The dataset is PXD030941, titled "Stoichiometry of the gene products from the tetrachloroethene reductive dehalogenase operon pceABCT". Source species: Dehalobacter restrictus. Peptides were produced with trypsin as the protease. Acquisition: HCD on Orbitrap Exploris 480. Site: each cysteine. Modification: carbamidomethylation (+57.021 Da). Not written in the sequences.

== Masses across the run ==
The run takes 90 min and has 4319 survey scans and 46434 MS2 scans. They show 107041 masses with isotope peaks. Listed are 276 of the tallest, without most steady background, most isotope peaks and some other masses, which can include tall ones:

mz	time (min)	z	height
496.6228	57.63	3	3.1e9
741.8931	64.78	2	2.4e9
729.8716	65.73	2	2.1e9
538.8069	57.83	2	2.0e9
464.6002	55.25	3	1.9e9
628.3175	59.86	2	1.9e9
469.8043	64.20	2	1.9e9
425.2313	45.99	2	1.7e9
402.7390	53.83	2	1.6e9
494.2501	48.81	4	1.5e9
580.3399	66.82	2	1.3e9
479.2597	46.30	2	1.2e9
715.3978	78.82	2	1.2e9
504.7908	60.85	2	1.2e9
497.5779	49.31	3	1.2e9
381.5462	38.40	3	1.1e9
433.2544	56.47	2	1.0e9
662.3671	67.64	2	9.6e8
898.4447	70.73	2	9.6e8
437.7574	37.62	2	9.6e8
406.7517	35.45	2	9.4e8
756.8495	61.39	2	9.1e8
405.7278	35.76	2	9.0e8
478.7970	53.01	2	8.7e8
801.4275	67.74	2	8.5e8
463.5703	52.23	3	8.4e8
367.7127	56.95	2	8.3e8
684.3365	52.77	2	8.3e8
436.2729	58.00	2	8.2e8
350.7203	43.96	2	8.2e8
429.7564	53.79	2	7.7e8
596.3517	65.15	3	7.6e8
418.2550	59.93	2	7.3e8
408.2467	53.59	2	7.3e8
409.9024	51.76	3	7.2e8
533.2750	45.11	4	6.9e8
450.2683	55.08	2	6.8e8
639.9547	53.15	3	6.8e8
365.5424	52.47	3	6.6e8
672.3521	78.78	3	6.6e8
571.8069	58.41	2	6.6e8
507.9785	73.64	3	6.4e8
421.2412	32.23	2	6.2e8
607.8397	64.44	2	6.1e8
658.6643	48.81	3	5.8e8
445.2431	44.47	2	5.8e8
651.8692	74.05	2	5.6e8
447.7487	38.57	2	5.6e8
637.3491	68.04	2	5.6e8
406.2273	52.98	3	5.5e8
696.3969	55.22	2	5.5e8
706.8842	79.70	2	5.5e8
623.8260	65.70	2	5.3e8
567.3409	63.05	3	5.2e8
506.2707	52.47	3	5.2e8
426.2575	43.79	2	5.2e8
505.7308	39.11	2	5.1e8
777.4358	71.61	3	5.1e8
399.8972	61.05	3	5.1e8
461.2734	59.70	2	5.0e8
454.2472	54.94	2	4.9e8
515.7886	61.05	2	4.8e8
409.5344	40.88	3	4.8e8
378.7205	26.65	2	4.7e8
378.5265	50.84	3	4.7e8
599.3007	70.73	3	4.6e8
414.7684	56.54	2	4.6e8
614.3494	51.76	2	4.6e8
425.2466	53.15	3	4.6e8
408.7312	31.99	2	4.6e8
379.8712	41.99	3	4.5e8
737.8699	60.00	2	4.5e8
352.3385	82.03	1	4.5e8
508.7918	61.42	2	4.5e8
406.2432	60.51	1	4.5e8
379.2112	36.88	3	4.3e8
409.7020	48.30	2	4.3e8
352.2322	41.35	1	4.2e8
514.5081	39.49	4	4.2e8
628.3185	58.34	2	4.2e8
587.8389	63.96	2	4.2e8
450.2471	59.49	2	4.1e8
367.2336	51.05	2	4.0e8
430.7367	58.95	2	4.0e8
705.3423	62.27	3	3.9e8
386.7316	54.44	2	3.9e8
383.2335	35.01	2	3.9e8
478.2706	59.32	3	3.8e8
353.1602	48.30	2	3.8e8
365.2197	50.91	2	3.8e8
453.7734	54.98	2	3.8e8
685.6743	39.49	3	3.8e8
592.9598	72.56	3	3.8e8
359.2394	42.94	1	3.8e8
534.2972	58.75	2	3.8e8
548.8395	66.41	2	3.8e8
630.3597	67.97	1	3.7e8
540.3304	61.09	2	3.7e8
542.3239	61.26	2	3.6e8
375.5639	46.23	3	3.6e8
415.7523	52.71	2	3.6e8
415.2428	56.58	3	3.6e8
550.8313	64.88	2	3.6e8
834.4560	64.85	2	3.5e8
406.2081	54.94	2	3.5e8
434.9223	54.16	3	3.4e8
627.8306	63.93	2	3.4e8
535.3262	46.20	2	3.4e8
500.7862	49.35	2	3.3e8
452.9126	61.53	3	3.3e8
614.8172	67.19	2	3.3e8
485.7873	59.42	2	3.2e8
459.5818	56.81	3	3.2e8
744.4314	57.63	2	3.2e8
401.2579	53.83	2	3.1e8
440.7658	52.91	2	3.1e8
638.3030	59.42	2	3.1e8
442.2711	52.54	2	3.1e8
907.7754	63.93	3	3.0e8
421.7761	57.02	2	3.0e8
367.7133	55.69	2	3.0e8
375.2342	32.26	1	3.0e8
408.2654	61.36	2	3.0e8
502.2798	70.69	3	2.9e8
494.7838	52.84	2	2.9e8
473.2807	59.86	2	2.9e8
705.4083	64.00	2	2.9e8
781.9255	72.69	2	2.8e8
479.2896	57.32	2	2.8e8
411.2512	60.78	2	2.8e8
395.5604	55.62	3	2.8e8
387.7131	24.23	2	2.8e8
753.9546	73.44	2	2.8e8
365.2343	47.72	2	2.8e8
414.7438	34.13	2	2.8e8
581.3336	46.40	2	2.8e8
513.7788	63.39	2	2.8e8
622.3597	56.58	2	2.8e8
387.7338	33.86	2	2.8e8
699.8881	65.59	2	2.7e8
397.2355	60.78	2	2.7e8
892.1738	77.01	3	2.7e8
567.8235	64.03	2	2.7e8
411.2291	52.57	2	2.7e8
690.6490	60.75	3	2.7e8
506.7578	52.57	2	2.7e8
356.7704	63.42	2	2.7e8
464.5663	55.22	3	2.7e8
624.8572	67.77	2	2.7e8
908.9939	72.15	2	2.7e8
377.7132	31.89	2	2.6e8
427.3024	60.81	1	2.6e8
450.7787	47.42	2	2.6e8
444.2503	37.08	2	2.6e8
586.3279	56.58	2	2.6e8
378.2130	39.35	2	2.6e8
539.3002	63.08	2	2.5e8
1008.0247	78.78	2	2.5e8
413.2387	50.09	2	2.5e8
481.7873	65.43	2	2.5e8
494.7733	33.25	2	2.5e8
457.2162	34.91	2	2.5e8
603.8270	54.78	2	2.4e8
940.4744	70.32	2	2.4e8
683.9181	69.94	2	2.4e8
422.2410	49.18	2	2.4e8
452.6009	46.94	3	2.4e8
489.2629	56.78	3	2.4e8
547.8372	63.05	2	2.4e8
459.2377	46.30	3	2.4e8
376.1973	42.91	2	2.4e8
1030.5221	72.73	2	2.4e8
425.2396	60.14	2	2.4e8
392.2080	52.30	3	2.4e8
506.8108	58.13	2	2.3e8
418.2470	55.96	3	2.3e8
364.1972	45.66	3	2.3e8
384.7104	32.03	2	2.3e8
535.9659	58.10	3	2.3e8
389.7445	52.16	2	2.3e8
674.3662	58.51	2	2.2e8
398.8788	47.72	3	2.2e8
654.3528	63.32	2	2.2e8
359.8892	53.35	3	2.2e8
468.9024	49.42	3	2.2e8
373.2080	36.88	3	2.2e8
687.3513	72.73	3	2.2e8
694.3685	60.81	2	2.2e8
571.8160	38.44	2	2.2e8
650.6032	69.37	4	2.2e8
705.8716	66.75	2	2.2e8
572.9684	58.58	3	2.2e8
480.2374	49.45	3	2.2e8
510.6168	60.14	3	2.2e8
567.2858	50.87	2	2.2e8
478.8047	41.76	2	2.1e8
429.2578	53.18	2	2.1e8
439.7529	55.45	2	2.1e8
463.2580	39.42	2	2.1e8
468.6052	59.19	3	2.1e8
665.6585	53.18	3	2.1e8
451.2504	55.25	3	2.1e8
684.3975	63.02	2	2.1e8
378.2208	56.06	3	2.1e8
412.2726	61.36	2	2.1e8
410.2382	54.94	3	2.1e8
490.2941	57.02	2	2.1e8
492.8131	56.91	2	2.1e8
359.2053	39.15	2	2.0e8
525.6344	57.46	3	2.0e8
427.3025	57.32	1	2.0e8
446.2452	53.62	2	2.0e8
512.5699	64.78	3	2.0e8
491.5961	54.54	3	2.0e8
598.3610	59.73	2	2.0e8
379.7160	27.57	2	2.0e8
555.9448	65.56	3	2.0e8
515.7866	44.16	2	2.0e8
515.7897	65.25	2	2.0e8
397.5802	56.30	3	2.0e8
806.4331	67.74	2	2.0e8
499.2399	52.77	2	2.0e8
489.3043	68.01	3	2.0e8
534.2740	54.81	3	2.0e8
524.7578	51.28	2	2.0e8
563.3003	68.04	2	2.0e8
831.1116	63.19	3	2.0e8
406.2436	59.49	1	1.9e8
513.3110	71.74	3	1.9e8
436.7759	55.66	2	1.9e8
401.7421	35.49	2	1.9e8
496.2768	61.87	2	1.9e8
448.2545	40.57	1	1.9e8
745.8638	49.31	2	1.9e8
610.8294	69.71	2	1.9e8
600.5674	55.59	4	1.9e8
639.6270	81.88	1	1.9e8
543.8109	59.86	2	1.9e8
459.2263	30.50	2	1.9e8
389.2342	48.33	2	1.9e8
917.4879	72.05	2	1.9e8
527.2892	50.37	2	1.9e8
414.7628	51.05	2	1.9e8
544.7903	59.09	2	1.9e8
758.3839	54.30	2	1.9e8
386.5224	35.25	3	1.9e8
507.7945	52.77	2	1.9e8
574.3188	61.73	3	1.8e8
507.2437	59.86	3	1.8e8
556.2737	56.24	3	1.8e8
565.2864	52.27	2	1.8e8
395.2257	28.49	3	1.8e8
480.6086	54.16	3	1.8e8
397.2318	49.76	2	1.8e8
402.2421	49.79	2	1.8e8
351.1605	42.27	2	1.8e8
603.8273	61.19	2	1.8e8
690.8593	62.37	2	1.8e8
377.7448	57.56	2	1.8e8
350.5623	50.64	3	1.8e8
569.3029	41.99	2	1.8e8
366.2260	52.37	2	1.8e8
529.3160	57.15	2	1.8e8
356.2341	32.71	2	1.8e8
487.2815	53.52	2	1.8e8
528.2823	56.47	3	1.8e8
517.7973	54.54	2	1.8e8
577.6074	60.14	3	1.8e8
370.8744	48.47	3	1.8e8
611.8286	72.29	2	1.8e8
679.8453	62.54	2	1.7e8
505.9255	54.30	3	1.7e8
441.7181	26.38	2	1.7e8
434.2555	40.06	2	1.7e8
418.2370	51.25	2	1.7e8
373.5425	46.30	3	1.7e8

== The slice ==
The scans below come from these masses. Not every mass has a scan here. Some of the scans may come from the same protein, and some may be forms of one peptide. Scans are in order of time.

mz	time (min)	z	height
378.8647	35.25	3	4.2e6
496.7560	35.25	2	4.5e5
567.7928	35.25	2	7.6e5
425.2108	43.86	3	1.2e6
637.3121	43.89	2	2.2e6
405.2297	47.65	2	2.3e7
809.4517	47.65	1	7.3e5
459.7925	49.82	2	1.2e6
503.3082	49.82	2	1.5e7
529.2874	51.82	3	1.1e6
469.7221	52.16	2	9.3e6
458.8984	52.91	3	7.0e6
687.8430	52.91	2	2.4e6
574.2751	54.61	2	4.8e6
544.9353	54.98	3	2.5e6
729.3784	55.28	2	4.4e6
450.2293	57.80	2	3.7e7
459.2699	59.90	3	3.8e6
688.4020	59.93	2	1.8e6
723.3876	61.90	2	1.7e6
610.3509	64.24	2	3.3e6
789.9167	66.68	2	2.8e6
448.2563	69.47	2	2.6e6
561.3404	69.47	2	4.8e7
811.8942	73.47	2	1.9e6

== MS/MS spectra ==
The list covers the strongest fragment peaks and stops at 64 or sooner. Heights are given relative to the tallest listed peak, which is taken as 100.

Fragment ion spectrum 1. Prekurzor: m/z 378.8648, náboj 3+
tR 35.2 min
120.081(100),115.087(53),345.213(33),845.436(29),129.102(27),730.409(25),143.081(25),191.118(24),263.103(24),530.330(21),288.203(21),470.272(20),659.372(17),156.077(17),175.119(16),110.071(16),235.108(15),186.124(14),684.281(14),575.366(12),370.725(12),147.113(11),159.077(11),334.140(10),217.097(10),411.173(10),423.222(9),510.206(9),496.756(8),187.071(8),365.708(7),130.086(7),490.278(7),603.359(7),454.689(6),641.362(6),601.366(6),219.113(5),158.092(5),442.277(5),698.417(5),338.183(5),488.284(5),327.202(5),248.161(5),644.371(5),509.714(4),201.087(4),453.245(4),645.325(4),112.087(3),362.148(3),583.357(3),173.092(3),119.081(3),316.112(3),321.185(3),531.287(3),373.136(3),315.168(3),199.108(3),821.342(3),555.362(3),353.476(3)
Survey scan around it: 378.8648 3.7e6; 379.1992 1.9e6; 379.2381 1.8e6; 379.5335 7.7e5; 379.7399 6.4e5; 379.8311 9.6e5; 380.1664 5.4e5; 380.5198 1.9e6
Candidate sequences:
  AAFDAEGKPTK (confidence 99%)
Matched peaks:
m/z 115.087: a2
m/z 120.081: imm F
m/z 129.102: y1-H2O
m/z 130.086: y1-NH3
m/z 143.081: b2
m/z 147.113: y1
m/z 159.077: internal-DA-CO
m/z 173.092: internal-AE-CO
m/z 186.124: internal-GK
m/z 187.071: internal-DA
m/z 191.118: internal-AF-CO
m/z 199.108: internal-PT
m/z 201.087: internal-AE
m/z 219.113: internal-AF
m/z 235.108: internal-FD-CO
m/z 248.161: y2
m/z 263.103: internal-FD
m/z 315.168: internal-EGK
m/z 316.112: internal-DAE
m/z 321.185: y6-H2O++
m/z 327.202: y3-H2O
m/z 334.140: internal-AFD
m/z 345.213: y3
m/z 365.708: y7++
m/z 373.136: internal-DAEG
m/z 423.222: y8++
m/z 496.756: y9++
m/z 530.330: y5
m/z 641.362: y6-H2O
m/z 659.372: y6
m/z 730.409: y7
m/z 845.436: y8

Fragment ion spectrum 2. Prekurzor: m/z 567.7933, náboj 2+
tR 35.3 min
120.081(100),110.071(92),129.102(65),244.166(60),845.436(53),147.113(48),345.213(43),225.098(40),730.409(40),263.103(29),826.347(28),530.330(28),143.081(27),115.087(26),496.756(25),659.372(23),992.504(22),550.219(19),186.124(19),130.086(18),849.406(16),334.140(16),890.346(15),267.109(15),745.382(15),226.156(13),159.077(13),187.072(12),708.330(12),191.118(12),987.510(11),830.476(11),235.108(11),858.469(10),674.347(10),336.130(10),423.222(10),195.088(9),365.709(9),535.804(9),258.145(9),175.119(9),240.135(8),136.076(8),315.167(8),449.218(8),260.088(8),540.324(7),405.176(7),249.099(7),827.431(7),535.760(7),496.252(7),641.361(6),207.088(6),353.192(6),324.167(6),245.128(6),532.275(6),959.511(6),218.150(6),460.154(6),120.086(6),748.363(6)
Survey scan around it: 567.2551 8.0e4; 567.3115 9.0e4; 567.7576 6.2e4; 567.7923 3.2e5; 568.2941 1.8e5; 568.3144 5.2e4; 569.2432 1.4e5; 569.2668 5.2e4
Same neutral mass as scan 1, at another charge and at about the same time. Recurring here: that scan's y3, y5, y6, y7, y7++, y8, y8++ and y9++.
Candidate sequences:
  AAFDAEGKPTK (confidence 98%)
Matched peaks:
m/z 115.087: a2
m/z 120.081: imm F
m/z 129.102: y1-H2O
m/z 130.086: y1-NH3
m/z 143.081: b2
m/z 147.113: y1
m/z 159.077: internal-DA-CO
m/z 186.124: internal-GK
m/z 187.072: internal-DA
m/z 226.156: internal-KP
m/z 235.108: internal-FD-CO
m/z 263.103: internal-FD
m/z 315.167: internal-EGK
m/z 334.140: internal-AFD
m/z 345.213: y3
m/z 365.709: y7++
m/z 405.176: b4
m/z 423.222: y8++
m/z 496.756: y9++
m/z 530.330: y5
m/z 532.275: y10++
m/z 641.361: y6-H2O
m/z 659.372: y6
m/z 730.409: y7
m/z 827.431: y8-H2O
m/z 845.436: y8
m/z 992.504: y9

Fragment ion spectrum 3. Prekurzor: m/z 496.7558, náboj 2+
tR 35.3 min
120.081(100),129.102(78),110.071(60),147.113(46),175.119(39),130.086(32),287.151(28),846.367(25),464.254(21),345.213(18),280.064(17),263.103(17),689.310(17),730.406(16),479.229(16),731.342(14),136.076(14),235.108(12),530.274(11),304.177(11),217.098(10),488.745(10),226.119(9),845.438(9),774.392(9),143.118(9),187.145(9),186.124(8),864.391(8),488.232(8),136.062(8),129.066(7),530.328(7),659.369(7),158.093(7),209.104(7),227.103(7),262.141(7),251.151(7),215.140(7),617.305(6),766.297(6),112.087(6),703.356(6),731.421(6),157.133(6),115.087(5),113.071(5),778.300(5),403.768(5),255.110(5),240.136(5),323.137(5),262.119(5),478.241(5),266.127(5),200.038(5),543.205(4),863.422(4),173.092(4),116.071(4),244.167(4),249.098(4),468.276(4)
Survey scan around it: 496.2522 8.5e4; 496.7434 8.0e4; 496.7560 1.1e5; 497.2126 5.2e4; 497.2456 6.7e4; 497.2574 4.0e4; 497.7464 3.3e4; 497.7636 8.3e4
Against scan 2, this peptide measures about 142.08 Da lighter. The two peak together, so the shorter may have broken off the longer in the ion source. Shared peaks include that scan's y1, y3, y5, y6, y7 and y8. Shifted by that mass: scan 2's b4 to 263.103 (b2 here).
Candidate sequences:
  FDAEGKPTK (confidence 99%)
Matched peaks:
m/z 120.081: imm F
m/z 129.102: y1-H2O
m/z 130.086: y1-NH3
m/z 147.113: y1
m/z 235.108: a2
m/z 263.103: b2
m/z 345.213: y3
m/z 530.328: y5
m/z 659.369: y6
m/z 730.406: y7
m/z 845.438: y8

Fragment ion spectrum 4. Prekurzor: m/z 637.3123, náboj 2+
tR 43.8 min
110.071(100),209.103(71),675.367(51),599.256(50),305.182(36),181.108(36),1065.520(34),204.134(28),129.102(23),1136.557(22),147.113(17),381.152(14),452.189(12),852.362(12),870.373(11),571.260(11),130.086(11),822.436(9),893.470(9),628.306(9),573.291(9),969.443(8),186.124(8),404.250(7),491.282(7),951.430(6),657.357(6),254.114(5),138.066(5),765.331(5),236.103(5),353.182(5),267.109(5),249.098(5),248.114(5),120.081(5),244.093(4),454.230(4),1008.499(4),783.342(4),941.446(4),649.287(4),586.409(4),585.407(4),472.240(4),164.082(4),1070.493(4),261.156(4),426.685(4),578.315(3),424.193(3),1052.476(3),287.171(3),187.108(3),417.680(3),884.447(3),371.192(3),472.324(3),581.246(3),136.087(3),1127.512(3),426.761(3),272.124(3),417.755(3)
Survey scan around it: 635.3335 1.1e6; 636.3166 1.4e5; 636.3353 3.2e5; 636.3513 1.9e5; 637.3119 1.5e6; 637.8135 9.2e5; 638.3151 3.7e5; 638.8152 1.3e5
Candidate sequences:
  HAGDAFPSSVTGK (confidence 99%)
Matched peaks:
m/z 110.071: imm H
m/z 120.081: imm F
m/z 129.102: y1-H2O
m/z 130.086: y1-NH3
m/z 147.113: y1
m/z 181.108: a2
m/z 186.124: y2-H2O
m/z 187.108: y2-NH3
m/z 204.134: y2
m/z 209.103: b2
m/z 244.093: internal-AGD
m/z 248.114: b3-H2O
m/z 254.114: internal-PSS-H2O
m/z 272.124: internal-PSS
m/z 287.171: y3-H2O
m/z 305.182: y3
m/z 371.192: internal-PSSV
m/z 381.152: b4
m/z 404.250: y4
m/z 424.193: a5
m/z 426.685: b9-H2O++
m/z 452.189: b5
m/z 472.240: internal-PSSVT
m/z 491.282: y5
m/z 571.260: a6
m/z 578.315: y6
m/z 581.246: b6-H2O
m/z 599.256: b6
m/z 628.306: precursor-H2O++
m/z 657.357: y7-H2O
m/z 675.367: y7
m/z 765.331: b8-H2O
m/z 783.342: b8
m/z 822.436: y8
m/z 852.362: b9-H2O
m/z 870.373: b9
m/z 893.470: y9
m/z 941.446: a10
m/z 951.430: b10-H2O
m/z 969.443: b10
m/z 1008.499: y10
m/z 1052.476: b11-H2O
m/z 1065.520: y11
m/z 1070.493: b11
m/z 1127.512: b12
m/z 1136.557: y12

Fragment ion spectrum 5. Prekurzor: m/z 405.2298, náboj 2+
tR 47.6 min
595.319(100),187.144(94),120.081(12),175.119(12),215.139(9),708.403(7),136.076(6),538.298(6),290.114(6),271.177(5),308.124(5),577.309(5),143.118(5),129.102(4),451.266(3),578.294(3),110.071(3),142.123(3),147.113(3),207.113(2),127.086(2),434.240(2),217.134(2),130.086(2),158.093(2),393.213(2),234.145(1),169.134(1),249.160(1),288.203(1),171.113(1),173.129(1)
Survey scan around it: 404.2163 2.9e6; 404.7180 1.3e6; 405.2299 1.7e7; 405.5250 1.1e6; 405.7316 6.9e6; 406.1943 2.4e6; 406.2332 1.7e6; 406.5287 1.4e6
Candidate sequences:
  TLGSYIR (confidence 99%)
Matched peaks:
m/z 136.076: imm Y
m/z 143.118: internal-LG-CO
m/z 158.093: y1-NH3
m/z 171.113: internal-LG
m/z 175.119: y1
m/z 187.144: a2
m/z 215.139: b2
m/z 271.177: y2-NH3
m/z 288.203: y2
m/z 290.114: internal-GSY-H2O
m/z 308.124: internal-GSY
m/z 434.240: y3-NH3
m/z 451.266: y3
m/z 538.298: y4
m/z 577.309: y5-H2O
m/z 578.294: y5-NH3
m/z 595.319: y5
m/z 708.403: y6

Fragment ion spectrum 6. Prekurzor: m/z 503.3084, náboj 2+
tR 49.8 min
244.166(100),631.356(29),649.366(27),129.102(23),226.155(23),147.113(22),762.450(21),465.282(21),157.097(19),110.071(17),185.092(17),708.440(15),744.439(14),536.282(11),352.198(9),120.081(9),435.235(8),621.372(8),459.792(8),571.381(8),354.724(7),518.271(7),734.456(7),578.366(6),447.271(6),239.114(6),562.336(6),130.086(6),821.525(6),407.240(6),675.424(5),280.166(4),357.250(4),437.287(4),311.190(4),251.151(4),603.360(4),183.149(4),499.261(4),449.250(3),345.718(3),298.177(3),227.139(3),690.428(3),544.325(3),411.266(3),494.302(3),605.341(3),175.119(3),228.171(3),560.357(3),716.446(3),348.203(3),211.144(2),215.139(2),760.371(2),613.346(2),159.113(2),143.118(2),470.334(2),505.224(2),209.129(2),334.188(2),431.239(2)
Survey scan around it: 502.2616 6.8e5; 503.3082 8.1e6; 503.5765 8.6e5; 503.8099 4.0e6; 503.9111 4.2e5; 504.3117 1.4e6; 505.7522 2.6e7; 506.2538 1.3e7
Candidate sequences:
  SPLHTLIPK (confidence 99%)
Matched peaks:
m/z 110.071: imm H
m/z 129.102: y1-H2O
m/z 130.086: y1-NH3
m/z 147.113: y1
m/z 157.097: a2
m/z 183.149: internal-PL-CO
m/z 185.092: b2
m/z 211.144: internal-PL
m/z 215.139: internal-TL
m/z 226.155: y2-H2O
m/z 227.139: y2-NH3
m/z 239.114: internal-HT
m/z 244.166: y2
m/z 251.151: internal-LH
m/z 280.166: b3-H2O
m/z 298.177: b3
m/z 334.188: internal-LHT-H2O
m/z 345.718: y6-H2O++
m/z 348.203: internal-PLH
m/z 352.198: internal-LHT
m/z 354.724: y6++
m/z 357.250: y3
m/z 407.240: a4
m/z 411.266: y7++
m/z 435.235: b4
m/z 449.250: internal-PLHT
m/z 459.792: y8++
m/z 465.282: internal-LHTL
m/z 470.334: y4
m/z 494.302: precursor-H2O++
m/z 518.271: b5-H2O
m/z 536.282: b5
m/z 562.336: internal-PLHTL
m/z 571.381: y5
m/z 621.372: a6
m/z 631.356: b6-H2O
m/z 649.366: b6
m/z 675.424: internal-PLHTLI
m/z 690.428: y6-H2O
m/z 708.440: y6
m/z 734.456: a7
m/z 744.439: b7-H2O
m/z 762.450: b7
m/z 821.525: y7

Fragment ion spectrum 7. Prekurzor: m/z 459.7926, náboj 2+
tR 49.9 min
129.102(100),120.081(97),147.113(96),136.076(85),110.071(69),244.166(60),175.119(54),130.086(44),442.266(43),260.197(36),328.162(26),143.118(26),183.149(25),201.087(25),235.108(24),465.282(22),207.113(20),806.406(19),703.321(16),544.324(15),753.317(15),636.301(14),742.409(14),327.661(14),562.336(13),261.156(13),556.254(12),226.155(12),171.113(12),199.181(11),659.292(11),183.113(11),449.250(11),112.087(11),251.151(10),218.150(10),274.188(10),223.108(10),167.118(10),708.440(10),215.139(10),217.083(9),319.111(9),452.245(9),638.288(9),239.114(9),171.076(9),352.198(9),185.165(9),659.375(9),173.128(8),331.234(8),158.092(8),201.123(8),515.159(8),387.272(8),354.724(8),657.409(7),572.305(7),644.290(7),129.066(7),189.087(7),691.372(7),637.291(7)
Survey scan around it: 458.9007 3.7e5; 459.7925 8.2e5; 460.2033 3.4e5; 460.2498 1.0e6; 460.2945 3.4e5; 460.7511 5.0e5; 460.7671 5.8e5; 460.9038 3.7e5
Relative to scan 6, this peptide measures about 87.03 Da lighter. The two peak together, so the shorter may have broken off the longer in the ion source. Recurring here: that scan's y1, y2, y6 and y6++. Shifted by that mass: that scan's b5 to 449.250 (b4 here), b6 to 562.336 (b5 here).
Candidate sequences:
  PLHTLIPK (confidence 98%)
Matched peaks:
m/z 110.071: imm H
m/z 129.102: y1-H2O
m/z 130.086: y1-NH3
m/z 147.113: y1
m/z 183.149: a2
m/z 226.155: y2-H2O
m/z 244.166: y2
m/z 352.198: internal-LHT
m/z 354.724: y6++
m/z 449.250: b4
m/z 465.282: internal-LHTL
m/z 544.324: b5-H2O
m/z 562.336: b5
m/z 657.409: b6-H2O
m/z 708.440: y6

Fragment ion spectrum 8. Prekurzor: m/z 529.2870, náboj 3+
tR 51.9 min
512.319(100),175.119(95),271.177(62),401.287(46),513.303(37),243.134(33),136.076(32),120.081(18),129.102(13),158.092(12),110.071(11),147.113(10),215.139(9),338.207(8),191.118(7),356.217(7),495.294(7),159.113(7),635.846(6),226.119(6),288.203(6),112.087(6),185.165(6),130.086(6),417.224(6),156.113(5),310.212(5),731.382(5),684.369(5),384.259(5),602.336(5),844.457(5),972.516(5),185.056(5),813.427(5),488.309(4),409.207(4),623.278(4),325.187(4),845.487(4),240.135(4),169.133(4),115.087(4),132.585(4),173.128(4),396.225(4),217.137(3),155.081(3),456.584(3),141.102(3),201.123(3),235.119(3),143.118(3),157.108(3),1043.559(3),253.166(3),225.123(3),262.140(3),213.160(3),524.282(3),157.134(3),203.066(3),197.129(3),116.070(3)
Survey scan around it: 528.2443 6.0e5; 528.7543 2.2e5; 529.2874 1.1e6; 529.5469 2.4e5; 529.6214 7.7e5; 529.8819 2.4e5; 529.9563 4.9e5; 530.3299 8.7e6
Candidate sequences:
  FAPGAVAQLENNARK (confidence 90%)
Matched peaks:
m/z 112.087: imm R-NH3
m/z 120.081: imm F
m/z 129.102: y1-H2O
m/z 130.086: y1-NH3
m/z 147.113: y1
m/z 191.118: a2
m/z 456.584: y13+++
m/z 602.336: y5
m/z 635.846: y12++
m/z 684.369: y13++
m/z 731.382: y6
m/z 844.457: y7
m/z 972.516: y8
m/z 1043.559: y9

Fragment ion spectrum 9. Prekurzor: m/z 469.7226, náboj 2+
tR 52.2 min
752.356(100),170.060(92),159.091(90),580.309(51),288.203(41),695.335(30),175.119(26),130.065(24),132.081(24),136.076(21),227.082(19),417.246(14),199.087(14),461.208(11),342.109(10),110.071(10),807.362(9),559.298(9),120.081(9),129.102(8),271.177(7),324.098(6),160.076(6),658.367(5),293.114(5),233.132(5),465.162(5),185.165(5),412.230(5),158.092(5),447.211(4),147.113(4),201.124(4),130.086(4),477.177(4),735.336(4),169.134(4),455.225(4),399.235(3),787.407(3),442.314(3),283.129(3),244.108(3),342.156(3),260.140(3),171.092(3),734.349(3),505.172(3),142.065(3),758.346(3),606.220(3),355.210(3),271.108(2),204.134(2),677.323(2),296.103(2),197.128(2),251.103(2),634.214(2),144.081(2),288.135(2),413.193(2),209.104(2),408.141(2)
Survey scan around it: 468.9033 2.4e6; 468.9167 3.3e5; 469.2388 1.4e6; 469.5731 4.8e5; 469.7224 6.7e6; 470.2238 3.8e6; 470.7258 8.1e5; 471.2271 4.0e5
Candidate sequences:
  WGDYEIR (confidence 99%)
Matched peaks:
m/z 136.076: imm Y
m/z 158.092: y1-NH3
m/z 159.091: imm W
m/z 175.119: y1
m/z 244.108: b2
m/z 271.177: y2-NH3
m/z 288.203: y2
m/z 293.114: internal-YE
m/z 399.235: y3-H2O
m/z 408.141: internal-DYE
m/z 417.246: y3
m/z 461.208: precursor-NH3++
m/z 465.162: internal-GDYE
m/z 580.309: y4
m/z 677.323: y5-H2O
m/z 695.335: y5
m/z 734.349: y6-H2O
m/z 735.336: y6-NH3
m/z 752.356: y6
Probable co-eluting peptide: M[Oxidation]LSGGGVEVFGHAK, 3+, precursor 468.90. Ions: y1 147.113, y3 355.210, y4 412.230, y5 559.298, y6 658.367, y7 787.407

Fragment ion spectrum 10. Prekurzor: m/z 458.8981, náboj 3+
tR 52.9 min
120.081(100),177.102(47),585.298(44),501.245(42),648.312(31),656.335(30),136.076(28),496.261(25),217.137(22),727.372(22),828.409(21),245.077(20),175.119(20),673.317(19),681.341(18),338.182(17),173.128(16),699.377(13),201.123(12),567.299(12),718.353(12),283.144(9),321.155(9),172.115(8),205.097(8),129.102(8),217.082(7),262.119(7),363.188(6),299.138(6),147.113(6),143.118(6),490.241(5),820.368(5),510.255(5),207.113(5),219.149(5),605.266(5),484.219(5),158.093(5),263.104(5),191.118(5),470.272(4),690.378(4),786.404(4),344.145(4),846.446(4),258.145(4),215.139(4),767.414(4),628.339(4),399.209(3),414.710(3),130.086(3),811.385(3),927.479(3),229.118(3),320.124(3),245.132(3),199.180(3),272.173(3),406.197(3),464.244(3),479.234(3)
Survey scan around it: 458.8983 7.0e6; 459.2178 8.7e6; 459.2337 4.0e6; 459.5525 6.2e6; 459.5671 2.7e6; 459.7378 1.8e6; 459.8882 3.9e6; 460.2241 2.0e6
Candidate sequences:
  ARLEDAAFYYR (confidence 99%)
Matched peaks:
m/z 120.081: imm F
m/z 136.076: imm Y
m/z 158.093: y1-NH3
m/z 175.119: y1
m/z 217.082: internal-ED-CO
m/z 245.077: internal-ED
m/z 321.155: y2-NH3
m/z 338.182: y2
m/z 470.272: b4
m/z 484.219: y3-NH3
m/z 501.245: y3
m/z 510.255: b9-H2O++
m/z 585.298: b5
m/z 628.339: a6
m/z 648.312: y4
m/z 656.335: b6
m/z 699.377: a7
m/z 727.372: b7

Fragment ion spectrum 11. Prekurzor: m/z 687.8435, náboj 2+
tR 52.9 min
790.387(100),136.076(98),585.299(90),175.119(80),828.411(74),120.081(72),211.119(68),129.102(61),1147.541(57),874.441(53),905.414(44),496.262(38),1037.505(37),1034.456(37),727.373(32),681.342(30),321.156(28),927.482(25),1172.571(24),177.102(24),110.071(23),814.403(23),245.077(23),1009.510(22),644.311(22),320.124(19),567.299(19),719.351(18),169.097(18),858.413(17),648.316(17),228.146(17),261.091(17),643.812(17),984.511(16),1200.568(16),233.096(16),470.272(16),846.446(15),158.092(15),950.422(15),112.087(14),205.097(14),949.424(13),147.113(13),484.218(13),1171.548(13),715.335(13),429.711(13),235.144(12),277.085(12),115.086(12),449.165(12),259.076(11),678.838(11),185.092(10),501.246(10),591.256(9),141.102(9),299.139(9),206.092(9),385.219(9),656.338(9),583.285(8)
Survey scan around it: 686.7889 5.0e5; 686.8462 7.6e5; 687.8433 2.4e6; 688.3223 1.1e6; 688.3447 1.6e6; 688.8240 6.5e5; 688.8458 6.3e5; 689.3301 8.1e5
The same neutral mass as scan 10, at another charge and at about the same time. Shared peaks include that scan's b4, b5, b6, b7, y1, y3 and y4.
Candidate sequences:
  ARLEDAAFYYR (confidence 99%)
Matched peaks:
m/z 112.087: imm R-NH3
m/z 120.081: imm F
m/z 136.076: imm Y
m/z 158.092: y1-NH3
m/z 175.119: y1
m/z 211.119: b2-NH3
m/z 228.146: b2
m/z 245.077: internal-ED
m/z 321.156: y2-NH3
m/z 470.272: b4
m/z 484.218: y3-NH3
m/z 501.246: y3
m/z 585.299: b5
m/z 643.812: y10-NH3++
m/z 644.311: y10-NH3++ M+1
m/z 648.316: y4
m/z 656.338: b6
m/z 678.838: precursor-H2O++
m/z 719.351: y5
m/z 727.373: b7
m/z 790.387: y6
m/z 846.446: a8
m/z 874.441: b8
m/z 905.414: y7
m/z 1009.510: a9
m/z 1034.456: y8
m/z 1037.505: b9
m/z 1147.541: y9
m/z 1172.571: a10
m/z 1200.568: b10
Probable co-eluting peptide: GFDEVFNAPHSR, 2+, precursor 688.32. Ions: b2 205.097, b3 320.124, b4 449.165, y4 496.262, y5 567.299, y6 681.342, y7 828.411, y8 927.482, y10 1171.548

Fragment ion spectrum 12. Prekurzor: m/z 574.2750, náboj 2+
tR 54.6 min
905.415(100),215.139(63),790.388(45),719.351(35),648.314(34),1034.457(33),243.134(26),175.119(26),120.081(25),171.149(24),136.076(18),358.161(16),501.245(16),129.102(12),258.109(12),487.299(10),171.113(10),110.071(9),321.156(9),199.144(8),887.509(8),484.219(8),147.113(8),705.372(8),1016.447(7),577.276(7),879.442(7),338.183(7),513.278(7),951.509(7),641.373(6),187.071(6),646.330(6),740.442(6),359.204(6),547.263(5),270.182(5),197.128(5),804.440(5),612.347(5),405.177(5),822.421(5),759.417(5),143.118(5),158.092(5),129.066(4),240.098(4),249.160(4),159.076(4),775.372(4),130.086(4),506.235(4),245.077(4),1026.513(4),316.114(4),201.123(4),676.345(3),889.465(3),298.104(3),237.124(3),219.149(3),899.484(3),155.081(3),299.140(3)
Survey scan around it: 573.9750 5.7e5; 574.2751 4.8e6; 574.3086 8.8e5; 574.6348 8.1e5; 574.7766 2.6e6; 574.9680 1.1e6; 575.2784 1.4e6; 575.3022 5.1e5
Compared with scan 11, the neutral mass is about 227.14 Da lighter. The peaks in common include that scan's y1, y3, y4, y5, y6, y7 and y8. Shifted by that mass: scan 11's b4 to 243.134 (b2 here), b5 to 358.161 (b3 here).
Candidate sequences:
  LEDAAFYYR (confidence 99%)
Matched peaks:
m/z 120.081: imm F
m/z 136.076: imm Y
m/z 158.092: y1-NH3
m/z 159.076: internal-DA-CO
m/z 175.119: y1
m/z 187.071: internal-DA
m/z 215.139: a2
m/z 243.134: b2
m/z 245.077: internal-ED
m/z 258.109: internal-DAA
m/z 298.104: internal-EDA-H2O
m/z 316.114: internal-EDA
m/z 321.156: y2-NH3
m/z 338.183: y2
m/z 358.161: b3
m/z 405.177: internal-DAAF
m/z 484.219: y3-NH3
m/z 501.245: y3
m/z 648.314: y4
m/z 719.351: y5
m/z 790.388: y6
m/z 905.415: y7
m/z 1016.447: y8-H2O
m/z 1034.457: y8

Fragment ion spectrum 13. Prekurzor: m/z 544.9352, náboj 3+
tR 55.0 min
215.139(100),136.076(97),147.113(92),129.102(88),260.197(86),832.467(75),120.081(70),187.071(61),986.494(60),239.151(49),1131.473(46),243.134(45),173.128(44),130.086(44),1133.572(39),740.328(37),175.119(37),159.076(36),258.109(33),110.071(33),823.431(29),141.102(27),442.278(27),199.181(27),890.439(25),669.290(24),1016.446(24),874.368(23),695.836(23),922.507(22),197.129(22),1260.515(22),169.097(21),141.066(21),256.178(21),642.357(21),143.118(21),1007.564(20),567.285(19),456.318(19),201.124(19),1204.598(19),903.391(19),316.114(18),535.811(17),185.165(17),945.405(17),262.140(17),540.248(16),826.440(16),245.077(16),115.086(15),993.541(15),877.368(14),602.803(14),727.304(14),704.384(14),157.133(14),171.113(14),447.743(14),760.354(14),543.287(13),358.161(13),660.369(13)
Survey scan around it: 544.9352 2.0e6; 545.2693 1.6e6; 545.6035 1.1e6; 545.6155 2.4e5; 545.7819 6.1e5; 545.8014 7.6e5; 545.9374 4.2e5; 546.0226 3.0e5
Against scan 12, this peptide measures about 485.25 Da heavier. The peaks in common include scan 12's b2 and b3. Moved by the same mass: scan 12's y1 to 660.369 (y5 here), y2 to 823.431 (y6 here), y3 to 986.494 (y7 here), y4 to 1133.572 (y8 here), y5 to 1204.598 (y9 here).
Candidate sequences:
  LEDAAFYYREDLK (confidence 99%)
Matched peaks:
m/z 120.081: imm F
m/z 129.102: y1-H2O
m/z 130.086: y1-NH3
m/z 136.076: imm Y
m/z 147.113: y1
m/z 215.139: a2
m/z 243.134: b2
m/z 258.109: internal-DAA
m/z 260.197: y2
m/z 316.114: internal-EDA
m/z 358.161: b3
m/z 567.285: y8++
m/z 602.803: y9++
m/z 642.357: y5-H2O
m/z 660.369: y5
m/z 695.836: y11++
m/z 760.354: y12++
m/z 823.431: y6
m/z 986.494: y7
m/z 1133.572: y8
m/z 1204.598: y9

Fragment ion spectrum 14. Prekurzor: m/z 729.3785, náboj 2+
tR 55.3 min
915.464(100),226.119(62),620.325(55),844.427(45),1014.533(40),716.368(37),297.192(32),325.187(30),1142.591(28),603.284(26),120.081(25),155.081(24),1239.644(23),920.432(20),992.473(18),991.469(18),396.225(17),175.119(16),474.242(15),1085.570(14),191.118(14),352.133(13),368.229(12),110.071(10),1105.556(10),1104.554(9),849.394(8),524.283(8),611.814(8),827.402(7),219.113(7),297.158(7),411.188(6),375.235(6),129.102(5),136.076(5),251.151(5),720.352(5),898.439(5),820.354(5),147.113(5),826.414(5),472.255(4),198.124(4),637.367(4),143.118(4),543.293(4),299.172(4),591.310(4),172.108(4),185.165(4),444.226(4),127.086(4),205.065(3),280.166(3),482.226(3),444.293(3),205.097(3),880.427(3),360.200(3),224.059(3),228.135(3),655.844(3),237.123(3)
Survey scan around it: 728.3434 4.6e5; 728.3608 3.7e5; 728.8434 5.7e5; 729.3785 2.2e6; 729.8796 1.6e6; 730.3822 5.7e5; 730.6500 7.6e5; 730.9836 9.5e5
Compared with scan 8, the neutral mass is about 128.10 Da lighter. Shifted by that mass: that scan's y5 to 474.242 (y4 here), y6 to 603.284 (y5 here), y7 to 716.368 (y6 here), y8 to 844.427 (y7 here), y9 to 915.464 (y8 here).
Candidate sequences:
  FAPGAVAQLENNAR (confidence 99%)
Matched peaks:
m/z 120.081: imm F
m/z 127.086: internal-PG-CO
m/z 155.081: internal-PG
m/z 175.119: y1
m/z 191.118: a2
m/z 219.113: b2
m/z 226.119: internal-APG
m/z 228.135: internal-GAV
m/z 297.158: internal-APGA
m/z 299.172: internal-VAQ
m/z 325.187: internal-PGAV
m/z 360.200: y3
m/z 396.225: internal-PGAVA
m/z 444.226: b5
m/z 474.242: y4
m/z 524.283: internal-PGAVAQ
m/z 543.293: b6
m/z 603.284: y5
m/z 611.814: y12-NH3++
m/z 620.325: y12++
m/z 655.844: y13++
m/z 716.368: y6
m/z 826.414: y7-H2O
m/z 827.402: y7-NH3
m/z 844.427: y7
m/z 898.439: y8-NH3
m/z 915.464: y8
m/z 1014.533: y9
m/z 1085.570: y10
m/z 1142.591: y11
m/z 1239.644: y12

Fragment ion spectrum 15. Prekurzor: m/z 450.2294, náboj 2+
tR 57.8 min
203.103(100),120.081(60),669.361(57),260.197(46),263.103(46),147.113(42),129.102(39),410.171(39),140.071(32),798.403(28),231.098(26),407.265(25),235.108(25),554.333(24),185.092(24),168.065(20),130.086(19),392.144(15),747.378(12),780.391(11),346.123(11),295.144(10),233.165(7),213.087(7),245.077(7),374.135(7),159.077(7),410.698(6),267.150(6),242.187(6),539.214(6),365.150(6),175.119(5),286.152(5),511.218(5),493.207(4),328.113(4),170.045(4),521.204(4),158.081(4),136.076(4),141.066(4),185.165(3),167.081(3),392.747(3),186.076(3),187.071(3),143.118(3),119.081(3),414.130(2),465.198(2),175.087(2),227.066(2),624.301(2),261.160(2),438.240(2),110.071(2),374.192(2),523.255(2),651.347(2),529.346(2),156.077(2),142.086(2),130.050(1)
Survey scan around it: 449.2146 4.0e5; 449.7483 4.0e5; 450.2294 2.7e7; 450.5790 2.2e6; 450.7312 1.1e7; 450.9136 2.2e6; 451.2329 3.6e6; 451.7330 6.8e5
Candidate sequences:
  TEDFFLK (confidence 99%)
Matched peaks:
m/z 120.081: imm F
m/z 129.102: y1-H2O
m/z 130.086: y1-NH3
m/z 147.113: y1
m/z 203.103: a2
m/z 213.087: b2-H2O
m/z 227.066: internal-ED-H2O
m/z 231.098: b2
m/z 233.165: internal-FL-CO
m/z 235.108: internal-DF-CO
m/z 242.187: y2-H2O
m/z 245.077: internal-ED
m/z 260.197: y2
m/z 261.160: internal-FL
m/z 263.103: internal-DF
m/z 267.150: internal-FF-CO
m/z 295.144: internal-FF
m/z 328.113: b3-H2O
m/z 346.123: b3
m/z 374.135: internal-EDF-H2O
m/z 392.144: internal-EDF
m/z 407.265: y3
m/z 410.171: internal-DFF
m/z 523.255: internal-DFFL
m/z 539.214: internal-EDFF
m/z 554.333: y4
m/z 651.347: y5-H2O
m/z 669.361: y5
m/z 780.391: y6-H2O
m/z 798.403: y6

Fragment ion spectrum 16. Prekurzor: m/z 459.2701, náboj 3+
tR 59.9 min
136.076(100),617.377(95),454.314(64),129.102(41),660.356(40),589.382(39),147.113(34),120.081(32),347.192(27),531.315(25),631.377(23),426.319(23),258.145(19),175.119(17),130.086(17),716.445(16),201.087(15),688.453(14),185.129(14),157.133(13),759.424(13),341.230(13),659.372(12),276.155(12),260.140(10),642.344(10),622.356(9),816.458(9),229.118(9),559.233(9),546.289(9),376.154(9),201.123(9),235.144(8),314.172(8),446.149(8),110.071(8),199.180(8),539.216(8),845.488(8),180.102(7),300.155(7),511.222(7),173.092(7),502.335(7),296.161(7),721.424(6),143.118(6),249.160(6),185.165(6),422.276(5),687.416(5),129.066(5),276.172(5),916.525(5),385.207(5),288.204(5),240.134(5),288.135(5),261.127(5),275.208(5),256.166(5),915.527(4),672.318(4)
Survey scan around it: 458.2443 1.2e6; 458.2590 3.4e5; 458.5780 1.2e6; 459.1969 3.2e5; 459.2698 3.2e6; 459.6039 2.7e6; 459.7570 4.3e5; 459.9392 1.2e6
Candidate sequences:
  RLALYVEALAEK (confidence 99%)
Matched peaks:
m/z 129.102: y1-H2O
m/z 130.086: y1-NH3
m/z 136.076: imm Y
m/z 147.113: y1
m/z 157.133: internal-LA-CO
m/z 173.092: internal-EA-CO
m/z 185.129: internal-LA
m/z 201.087: internal-EA
m/z 201.123: internal-VE-CO
m/z 229.118: internal-VE
m/z 256.166: internal-ALA
m/z 258.145: y2-H2O
m/z 276.155: y2
m/z 296.161: internal-EAL-H2O
m/z 300.155: internal-VEA
m/z 314.172: internal-EAL
m/z 341.230: b3
m/z 347.192: y3
m/z 385.207: internal-EALA
m/z 426.319: a4
m/z 454.314: b4
m/z 531.315: y5
m/z 589.382: a5
m/z 617.377: b5
m/z 642.344: y6-H2O
m/z 660.356: y6
m/z 688.453: a6
m/z 716.445: b6
m/z 759.424: y7
m/z 845.488: b7
m/z 916.525: b8

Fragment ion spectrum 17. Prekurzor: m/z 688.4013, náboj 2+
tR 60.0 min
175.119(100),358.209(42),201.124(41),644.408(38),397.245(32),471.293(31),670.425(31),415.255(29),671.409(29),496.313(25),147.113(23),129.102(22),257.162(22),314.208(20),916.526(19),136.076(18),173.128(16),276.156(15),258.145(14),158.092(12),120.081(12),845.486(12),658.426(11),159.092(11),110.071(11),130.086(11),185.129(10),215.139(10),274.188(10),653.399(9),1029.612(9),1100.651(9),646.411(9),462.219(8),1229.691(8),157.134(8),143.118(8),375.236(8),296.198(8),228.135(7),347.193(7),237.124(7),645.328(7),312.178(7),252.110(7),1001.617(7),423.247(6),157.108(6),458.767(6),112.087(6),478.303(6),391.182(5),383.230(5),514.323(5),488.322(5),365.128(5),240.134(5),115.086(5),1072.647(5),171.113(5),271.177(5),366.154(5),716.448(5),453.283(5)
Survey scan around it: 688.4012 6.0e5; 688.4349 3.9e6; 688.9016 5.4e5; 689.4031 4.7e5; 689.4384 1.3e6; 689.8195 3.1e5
Same neutral mass as scan 16, at another charge and at about the same time. Shared peaks include scan 16's b6, b7, b8, y1, y2 and y3.
Candidate sequences:
  RLALYVEALAEK (confidence 99%)
Matched peaks:
m/z 112.087: imm R-NH3
m/z 129.102: y1-H2O
m/z 130.086: y1-NH3
m/z 136.076: imm Y
m/z 147.113: y1
m/z 258.145: y2-H2O
m/z 276.156: y2
m/z 347.193: y3
m/z 423.247: b7++
m/z 458.767: b8++
m/z 716.448: b6
m/z 845.486: b7
m/z 916.526: b8
m/z 1001.617: a9
m/z 1029.612: b9
m/z 1072.647: a10
m/z 1100.651: b10
m/z 1229.691: b11

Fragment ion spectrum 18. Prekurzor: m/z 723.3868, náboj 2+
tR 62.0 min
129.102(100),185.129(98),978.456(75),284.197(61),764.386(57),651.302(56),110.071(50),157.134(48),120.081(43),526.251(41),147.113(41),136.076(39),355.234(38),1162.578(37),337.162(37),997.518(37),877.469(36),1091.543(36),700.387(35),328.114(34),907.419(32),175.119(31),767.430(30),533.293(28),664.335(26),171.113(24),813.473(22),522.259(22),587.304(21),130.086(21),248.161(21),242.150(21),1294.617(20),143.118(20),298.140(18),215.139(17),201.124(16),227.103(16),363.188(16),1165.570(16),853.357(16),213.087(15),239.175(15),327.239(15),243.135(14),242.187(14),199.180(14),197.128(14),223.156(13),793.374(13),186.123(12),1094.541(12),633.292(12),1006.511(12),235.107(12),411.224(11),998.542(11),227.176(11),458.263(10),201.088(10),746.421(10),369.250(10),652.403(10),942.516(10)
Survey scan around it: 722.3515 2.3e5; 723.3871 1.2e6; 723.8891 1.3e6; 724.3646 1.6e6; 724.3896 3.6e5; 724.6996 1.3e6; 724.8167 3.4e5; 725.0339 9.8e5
Candidate sequences:
  LAVAIANEMGLDTK (confidence 99%)
Matched peaks:
m/z 129.102: y1-H2O
m/z 130.086: y1-NH3
m/z 147.113: y1
m/z 157.134: a2
m/z 185.129: b2
m/z 242.150: internal-AVA
m/z 248.161: y2
m/z 284.197: b3
m/z 327.239: a4
m/z 355.234: b4
m/z 363.188: y3
m/z 458.263: y4-H2O
m/z 533.293: y5
m/z 664.335: y6
m/z 793.374: y7
m/z 907.419: y8
m/z 978.456: y9
m/z 1091.543: y10
m/z 1162.578: y11

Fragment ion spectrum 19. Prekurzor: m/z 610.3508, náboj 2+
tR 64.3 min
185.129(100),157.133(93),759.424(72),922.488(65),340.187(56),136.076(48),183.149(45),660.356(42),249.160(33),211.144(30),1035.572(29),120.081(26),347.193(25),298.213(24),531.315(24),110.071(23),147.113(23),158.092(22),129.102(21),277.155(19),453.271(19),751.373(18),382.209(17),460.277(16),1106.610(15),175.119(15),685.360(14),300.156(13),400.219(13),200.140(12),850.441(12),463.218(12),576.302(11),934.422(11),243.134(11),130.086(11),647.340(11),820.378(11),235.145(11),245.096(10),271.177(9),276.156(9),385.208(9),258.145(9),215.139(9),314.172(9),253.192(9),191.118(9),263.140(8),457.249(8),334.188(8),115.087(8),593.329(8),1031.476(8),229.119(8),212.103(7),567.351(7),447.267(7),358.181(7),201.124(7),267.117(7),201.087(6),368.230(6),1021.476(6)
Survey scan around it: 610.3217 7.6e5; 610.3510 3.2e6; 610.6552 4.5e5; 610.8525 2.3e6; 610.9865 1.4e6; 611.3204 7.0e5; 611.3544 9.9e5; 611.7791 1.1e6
Relative to scan 17, this peptide measures about 156.10 Da lighter. Shared peaks include that scan's y1, y2 and y3.
Candidate sequences:
  LALYVEALAEK (confidence 99%)
Matched peaks:
m/z 129.102: y1-H2O
m/z 130.086: y1-NH3
m/z 136.076: imm Y
m/z 147.113: y1
m/z 157.133: a2
m/z 185.129: b2
m/z 201.087: internal-EA
m/z 201.124: internal-VE-CO
m/z 229.119: internal-VE
m/z 235.145: internal-YV-CO
m/z 249.160: internal-LY-CO
m/z 258.145: y2-H2O
m/z 263.140: internal-YV
m/z 276.156: y2
m/z 277.155: internal-LY
m/z 298.213: b3
m/z 300.156: internal-VEA
m/z 314.172: internal-EAL
m/z 347.193: y3
m/z 385.208: internal-EALA
m/z 460.277: y4
m/z 463.218: internal-YVEA
m/z 531.315: y5
m/z 660.356: y6
m/z 759.424: y7
m/z 922.488: y8
m/z 1035.572: y9
m/z 1106.610: y10

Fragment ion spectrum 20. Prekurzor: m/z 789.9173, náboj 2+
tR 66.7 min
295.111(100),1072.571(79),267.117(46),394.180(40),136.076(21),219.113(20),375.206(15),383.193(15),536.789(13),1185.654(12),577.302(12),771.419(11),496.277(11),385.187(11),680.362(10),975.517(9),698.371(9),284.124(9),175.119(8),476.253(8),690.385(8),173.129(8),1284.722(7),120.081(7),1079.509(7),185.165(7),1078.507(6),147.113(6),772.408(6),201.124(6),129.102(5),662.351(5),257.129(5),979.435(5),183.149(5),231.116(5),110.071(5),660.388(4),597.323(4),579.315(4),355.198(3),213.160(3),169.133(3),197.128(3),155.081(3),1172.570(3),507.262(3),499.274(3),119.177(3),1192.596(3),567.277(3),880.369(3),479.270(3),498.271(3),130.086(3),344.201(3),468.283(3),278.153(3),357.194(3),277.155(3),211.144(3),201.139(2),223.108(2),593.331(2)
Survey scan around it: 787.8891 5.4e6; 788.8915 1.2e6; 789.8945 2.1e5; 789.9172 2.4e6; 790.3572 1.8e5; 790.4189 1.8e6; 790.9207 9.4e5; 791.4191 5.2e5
Candidate sequences:
  YMVLPGEVITTPMK (confidence 99%)
Matched peaks:
m/z 129.102: y1-H2O
m/z 130.086: y1-NH3
m/z 136.076: imm Y
m/z 147.113: y1
m/z 155.081: internal-PG
m/z 183.149: internal-LP-CO
m/z 185.165: internal-VL-CO
m/z 211.144: internal-LP
m/z 213.160: internal-VL
m/z 231.116: internal-MV
m/z 267.117: a2
m/z 278.153: y2
m/z 284.124: internal-PGE
m/z 295.111: b2
m/z 344.201: internal-MVL
m/z 357.194: y3-H2O
m/z 375.206: y3
m/z 383.193: internal-PGEV
m/z 394.180: b3
m/z 476.253: y4
m/z 479.270: a4
m/z 496.277: internal-PGEVI
m/z 507.262: b4
m/z 536.789: y10++
m/z 577.302: y5
m/z 593.331: y11++
m/z 597.323: internal-PGEVIT
m/z 690.385: y6
m/z 975.517: y9
m/z 1072.571: y10
m/z 1185.654: y11
m/z 1284.722: y12

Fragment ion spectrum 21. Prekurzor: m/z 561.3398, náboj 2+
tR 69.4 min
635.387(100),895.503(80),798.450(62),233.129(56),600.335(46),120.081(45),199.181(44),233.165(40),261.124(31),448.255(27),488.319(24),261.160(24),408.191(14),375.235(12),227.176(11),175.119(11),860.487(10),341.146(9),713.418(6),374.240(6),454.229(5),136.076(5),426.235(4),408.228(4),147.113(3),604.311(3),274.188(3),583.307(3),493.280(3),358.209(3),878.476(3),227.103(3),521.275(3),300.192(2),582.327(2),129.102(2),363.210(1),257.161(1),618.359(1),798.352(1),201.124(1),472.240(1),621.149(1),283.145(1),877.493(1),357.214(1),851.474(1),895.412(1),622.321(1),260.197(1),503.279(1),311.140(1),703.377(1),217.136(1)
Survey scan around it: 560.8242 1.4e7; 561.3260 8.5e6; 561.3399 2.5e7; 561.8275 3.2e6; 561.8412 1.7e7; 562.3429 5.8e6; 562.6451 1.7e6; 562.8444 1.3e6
Candidate sequences:
  LLPYFITVR (confidence 99%)
Matched peaks:
m/z 120.081: imm F
m/z 136.076: imm Y
m/z 175.119: y1
m/z 199.181: a2
m/z 201.124: internal-TV
m/z 227.176: b2
m/z 233.129: internal-PY-CO
m/z 257.161: y2-NH3
m/z 261.124: internal-PY
m/z 274.188: y2
m/z 283.145: internal-YF-CO
m/z 311.140: internal-YF
m/z 358.209: y3-NH3
m/z 375.235: y3
m/z 408.191: internal-PYF
m/z 448.255: y7++
m/z 488.319: y4
m/z 521.275: internal-LPYF
m/z 618.359: y5-NH3
m/z 622.321: internal-PYFIT
m/z 635.387: y5
m/z 798.450: y6
m/z 877.493: y7-H2O
m/z 878.476: y7-NH3
m/z 895.503: y7
Probable co-eluting peptide: FLFIPENLK, 2+, precursor 560.82. Ions: y1 147.113, y2 260.197, b2 261.160, y3 374.240, b3 408.228, y4 503.279, y5 600.335, y6 713.418, y7 860.487

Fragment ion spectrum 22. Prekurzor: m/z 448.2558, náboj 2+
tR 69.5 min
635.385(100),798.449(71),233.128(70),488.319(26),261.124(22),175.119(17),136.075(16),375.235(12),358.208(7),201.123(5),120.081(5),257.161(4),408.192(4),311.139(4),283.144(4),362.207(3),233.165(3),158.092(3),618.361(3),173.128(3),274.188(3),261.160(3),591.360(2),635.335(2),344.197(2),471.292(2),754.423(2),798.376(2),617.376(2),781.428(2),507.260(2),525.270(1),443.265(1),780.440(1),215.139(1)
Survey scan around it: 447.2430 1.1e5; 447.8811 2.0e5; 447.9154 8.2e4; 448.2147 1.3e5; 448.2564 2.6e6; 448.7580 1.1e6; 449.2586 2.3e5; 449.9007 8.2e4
Against scan 21, the neutral mass is about 226.17 Da lighter. The two peak together, so the shorter may have broken off the longer in the ion source. The peaks in common include that scan's y1, y2, y3, y4, y5 and y6.
Candidate sequences:
  PYFITVR (confidence 99%)
Matched peaks:
m/z 120.081: imm F
m/z 136.075: imm Y
m/z 158.092: y1-NH3
m/z 173.128: internal-TV-CO
m/z 175.119: y1
m/z 201.123: internal-TV
m/z 215.139: internal-IT
m/z 233.128: a2
m/z 233.165: internal-FI-CO
m/z 257.161: y2-NH3
m/z 261.124: b2
m/z 261.160: internal-FI
m/z 274.188: y2
m/z 283.144: internal-YF-CO
m/z 311.139: internal-YF
m/z 344.197: internal-FIT-H2O
m/z 358.208: y3-NH3
m/z 362.207: internal-FIT
m/z 375.235: y3
m/z 408.192: b3
m/z 471.292: y4-NH3
m/z 488.319: y4
m/z 525.270: internal-YFIT
m/z 617.376: y5-H2O
m/z 618.361: y5-NH3
m/z 635.385: y5
m/z 780.440: y6-H2O
m/z 781.428: y6-NH3
m/z 798.449: y6

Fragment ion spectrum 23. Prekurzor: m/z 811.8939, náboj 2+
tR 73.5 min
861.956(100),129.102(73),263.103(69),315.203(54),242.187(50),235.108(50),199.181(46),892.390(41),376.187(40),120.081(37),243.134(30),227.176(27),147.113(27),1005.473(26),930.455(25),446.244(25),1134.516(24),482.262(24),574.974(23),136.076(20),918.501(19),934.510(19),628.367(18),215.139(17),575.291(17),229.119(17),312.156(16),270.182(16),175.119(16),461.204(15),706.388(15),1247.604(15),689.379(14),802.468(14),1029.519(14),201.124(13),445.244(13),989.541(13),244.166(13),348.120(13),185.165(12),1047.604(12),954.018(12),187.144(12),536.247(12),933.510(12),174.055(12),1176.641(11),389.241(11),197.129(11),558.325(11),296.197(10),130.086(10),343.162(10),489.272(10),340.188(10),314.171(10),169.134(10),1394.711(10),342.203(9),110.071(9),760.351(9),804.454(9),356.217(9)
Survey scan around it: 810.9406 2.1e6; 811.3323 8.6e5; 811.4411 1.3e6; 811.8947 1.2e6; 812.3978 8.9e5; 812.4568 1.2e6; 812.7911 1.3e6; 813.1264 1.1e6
Candidate sequences:
  DFLLEIGMEEMPAK (confidence 99%)
Matched peaks:
m/z 120.081: imm F
m/z 129.102: y1-H2O
m/z 130.086: y1-NH3
m/z 147.113: y1
m/z 201.124: y2-NH3
m/z 235.108: a2
m/z 263.103: b2
m/z 315.203: y3
m/z 356.217: internal-LLE
m/z 376.187: b3
m/z 446.244: y4
m/z 489.272: b4
m/z 575.291: y5
m/z 892.390: y8
m/z 1005.473: y9
m/z 1134.516: y10
m/z 1247.604: y11

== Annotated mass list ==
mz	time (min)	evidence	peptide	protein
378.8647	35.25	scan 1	AAFDAEGKPTK	glyS
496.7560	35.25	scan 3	FDAEGKPTK	glyS
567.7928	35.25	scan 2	AAFDAEGKPTK	glyS
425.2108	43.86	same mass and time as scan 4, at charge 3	HAGDAFPSSVTGK	glyS
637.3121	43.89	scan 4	HAGDAFPSSVTGK	glyS
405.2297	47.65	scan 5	TLGSYIR	glyS
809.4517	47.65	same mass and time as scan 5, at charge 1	TLGSYIR	glyS
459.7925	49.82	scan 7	PLHTLIPK	glyS
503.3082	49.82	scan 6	SPLHTLIPK	glyS
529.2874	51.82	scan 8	FAPGAVAQLENNARK	glyS
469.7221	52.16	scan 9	WGDYEIR	glyS
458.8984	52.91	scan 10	ARLEDAAFYYR	glyS
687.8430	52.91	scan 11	ARLEDAAFYYR	glyS
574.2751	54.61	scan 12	LEDAAFYYR	glyS
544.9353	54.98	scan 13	LEDAAFYYREDLK	glyS
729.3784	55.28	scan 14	FAPGAVAQLENNAR	glyS
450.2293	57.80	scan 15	TEDFFLK	glyS
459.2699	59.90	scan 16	RLALYVEALAEK	glyS
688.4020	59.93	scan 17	RLALYVEALAEK	glyS
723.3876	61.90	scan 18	LAVAIANEMGLDTK	glyS
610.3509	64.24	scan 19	LALYVEALAEK	glyS
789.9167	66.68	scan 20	YMVLPGEVITTPMK	glyS
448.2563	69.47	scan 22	PYFITVR	glyS
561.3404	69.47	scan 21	LLPYFITVR	glyS
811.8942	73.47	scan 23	DFLLEIGMEEMPAK	glyS

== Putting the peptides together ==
- Scans 1, 2, 3, 4, 5, 6, 7, 8, 9, 10, 11, 12, 13, 14, 15, 16, 17, 18, 19, 20, 21, 22 and 23: 20 peptides of Glycine--tRNA ligase beta subunit (glyS, A0A857DGK3). These scans cover residues 4-32, 52-63, 78-88, 101-107, 149-155, 190-196, 266-279, 294-302, 322-345, 368-381 and 438-450 of its 690 residues.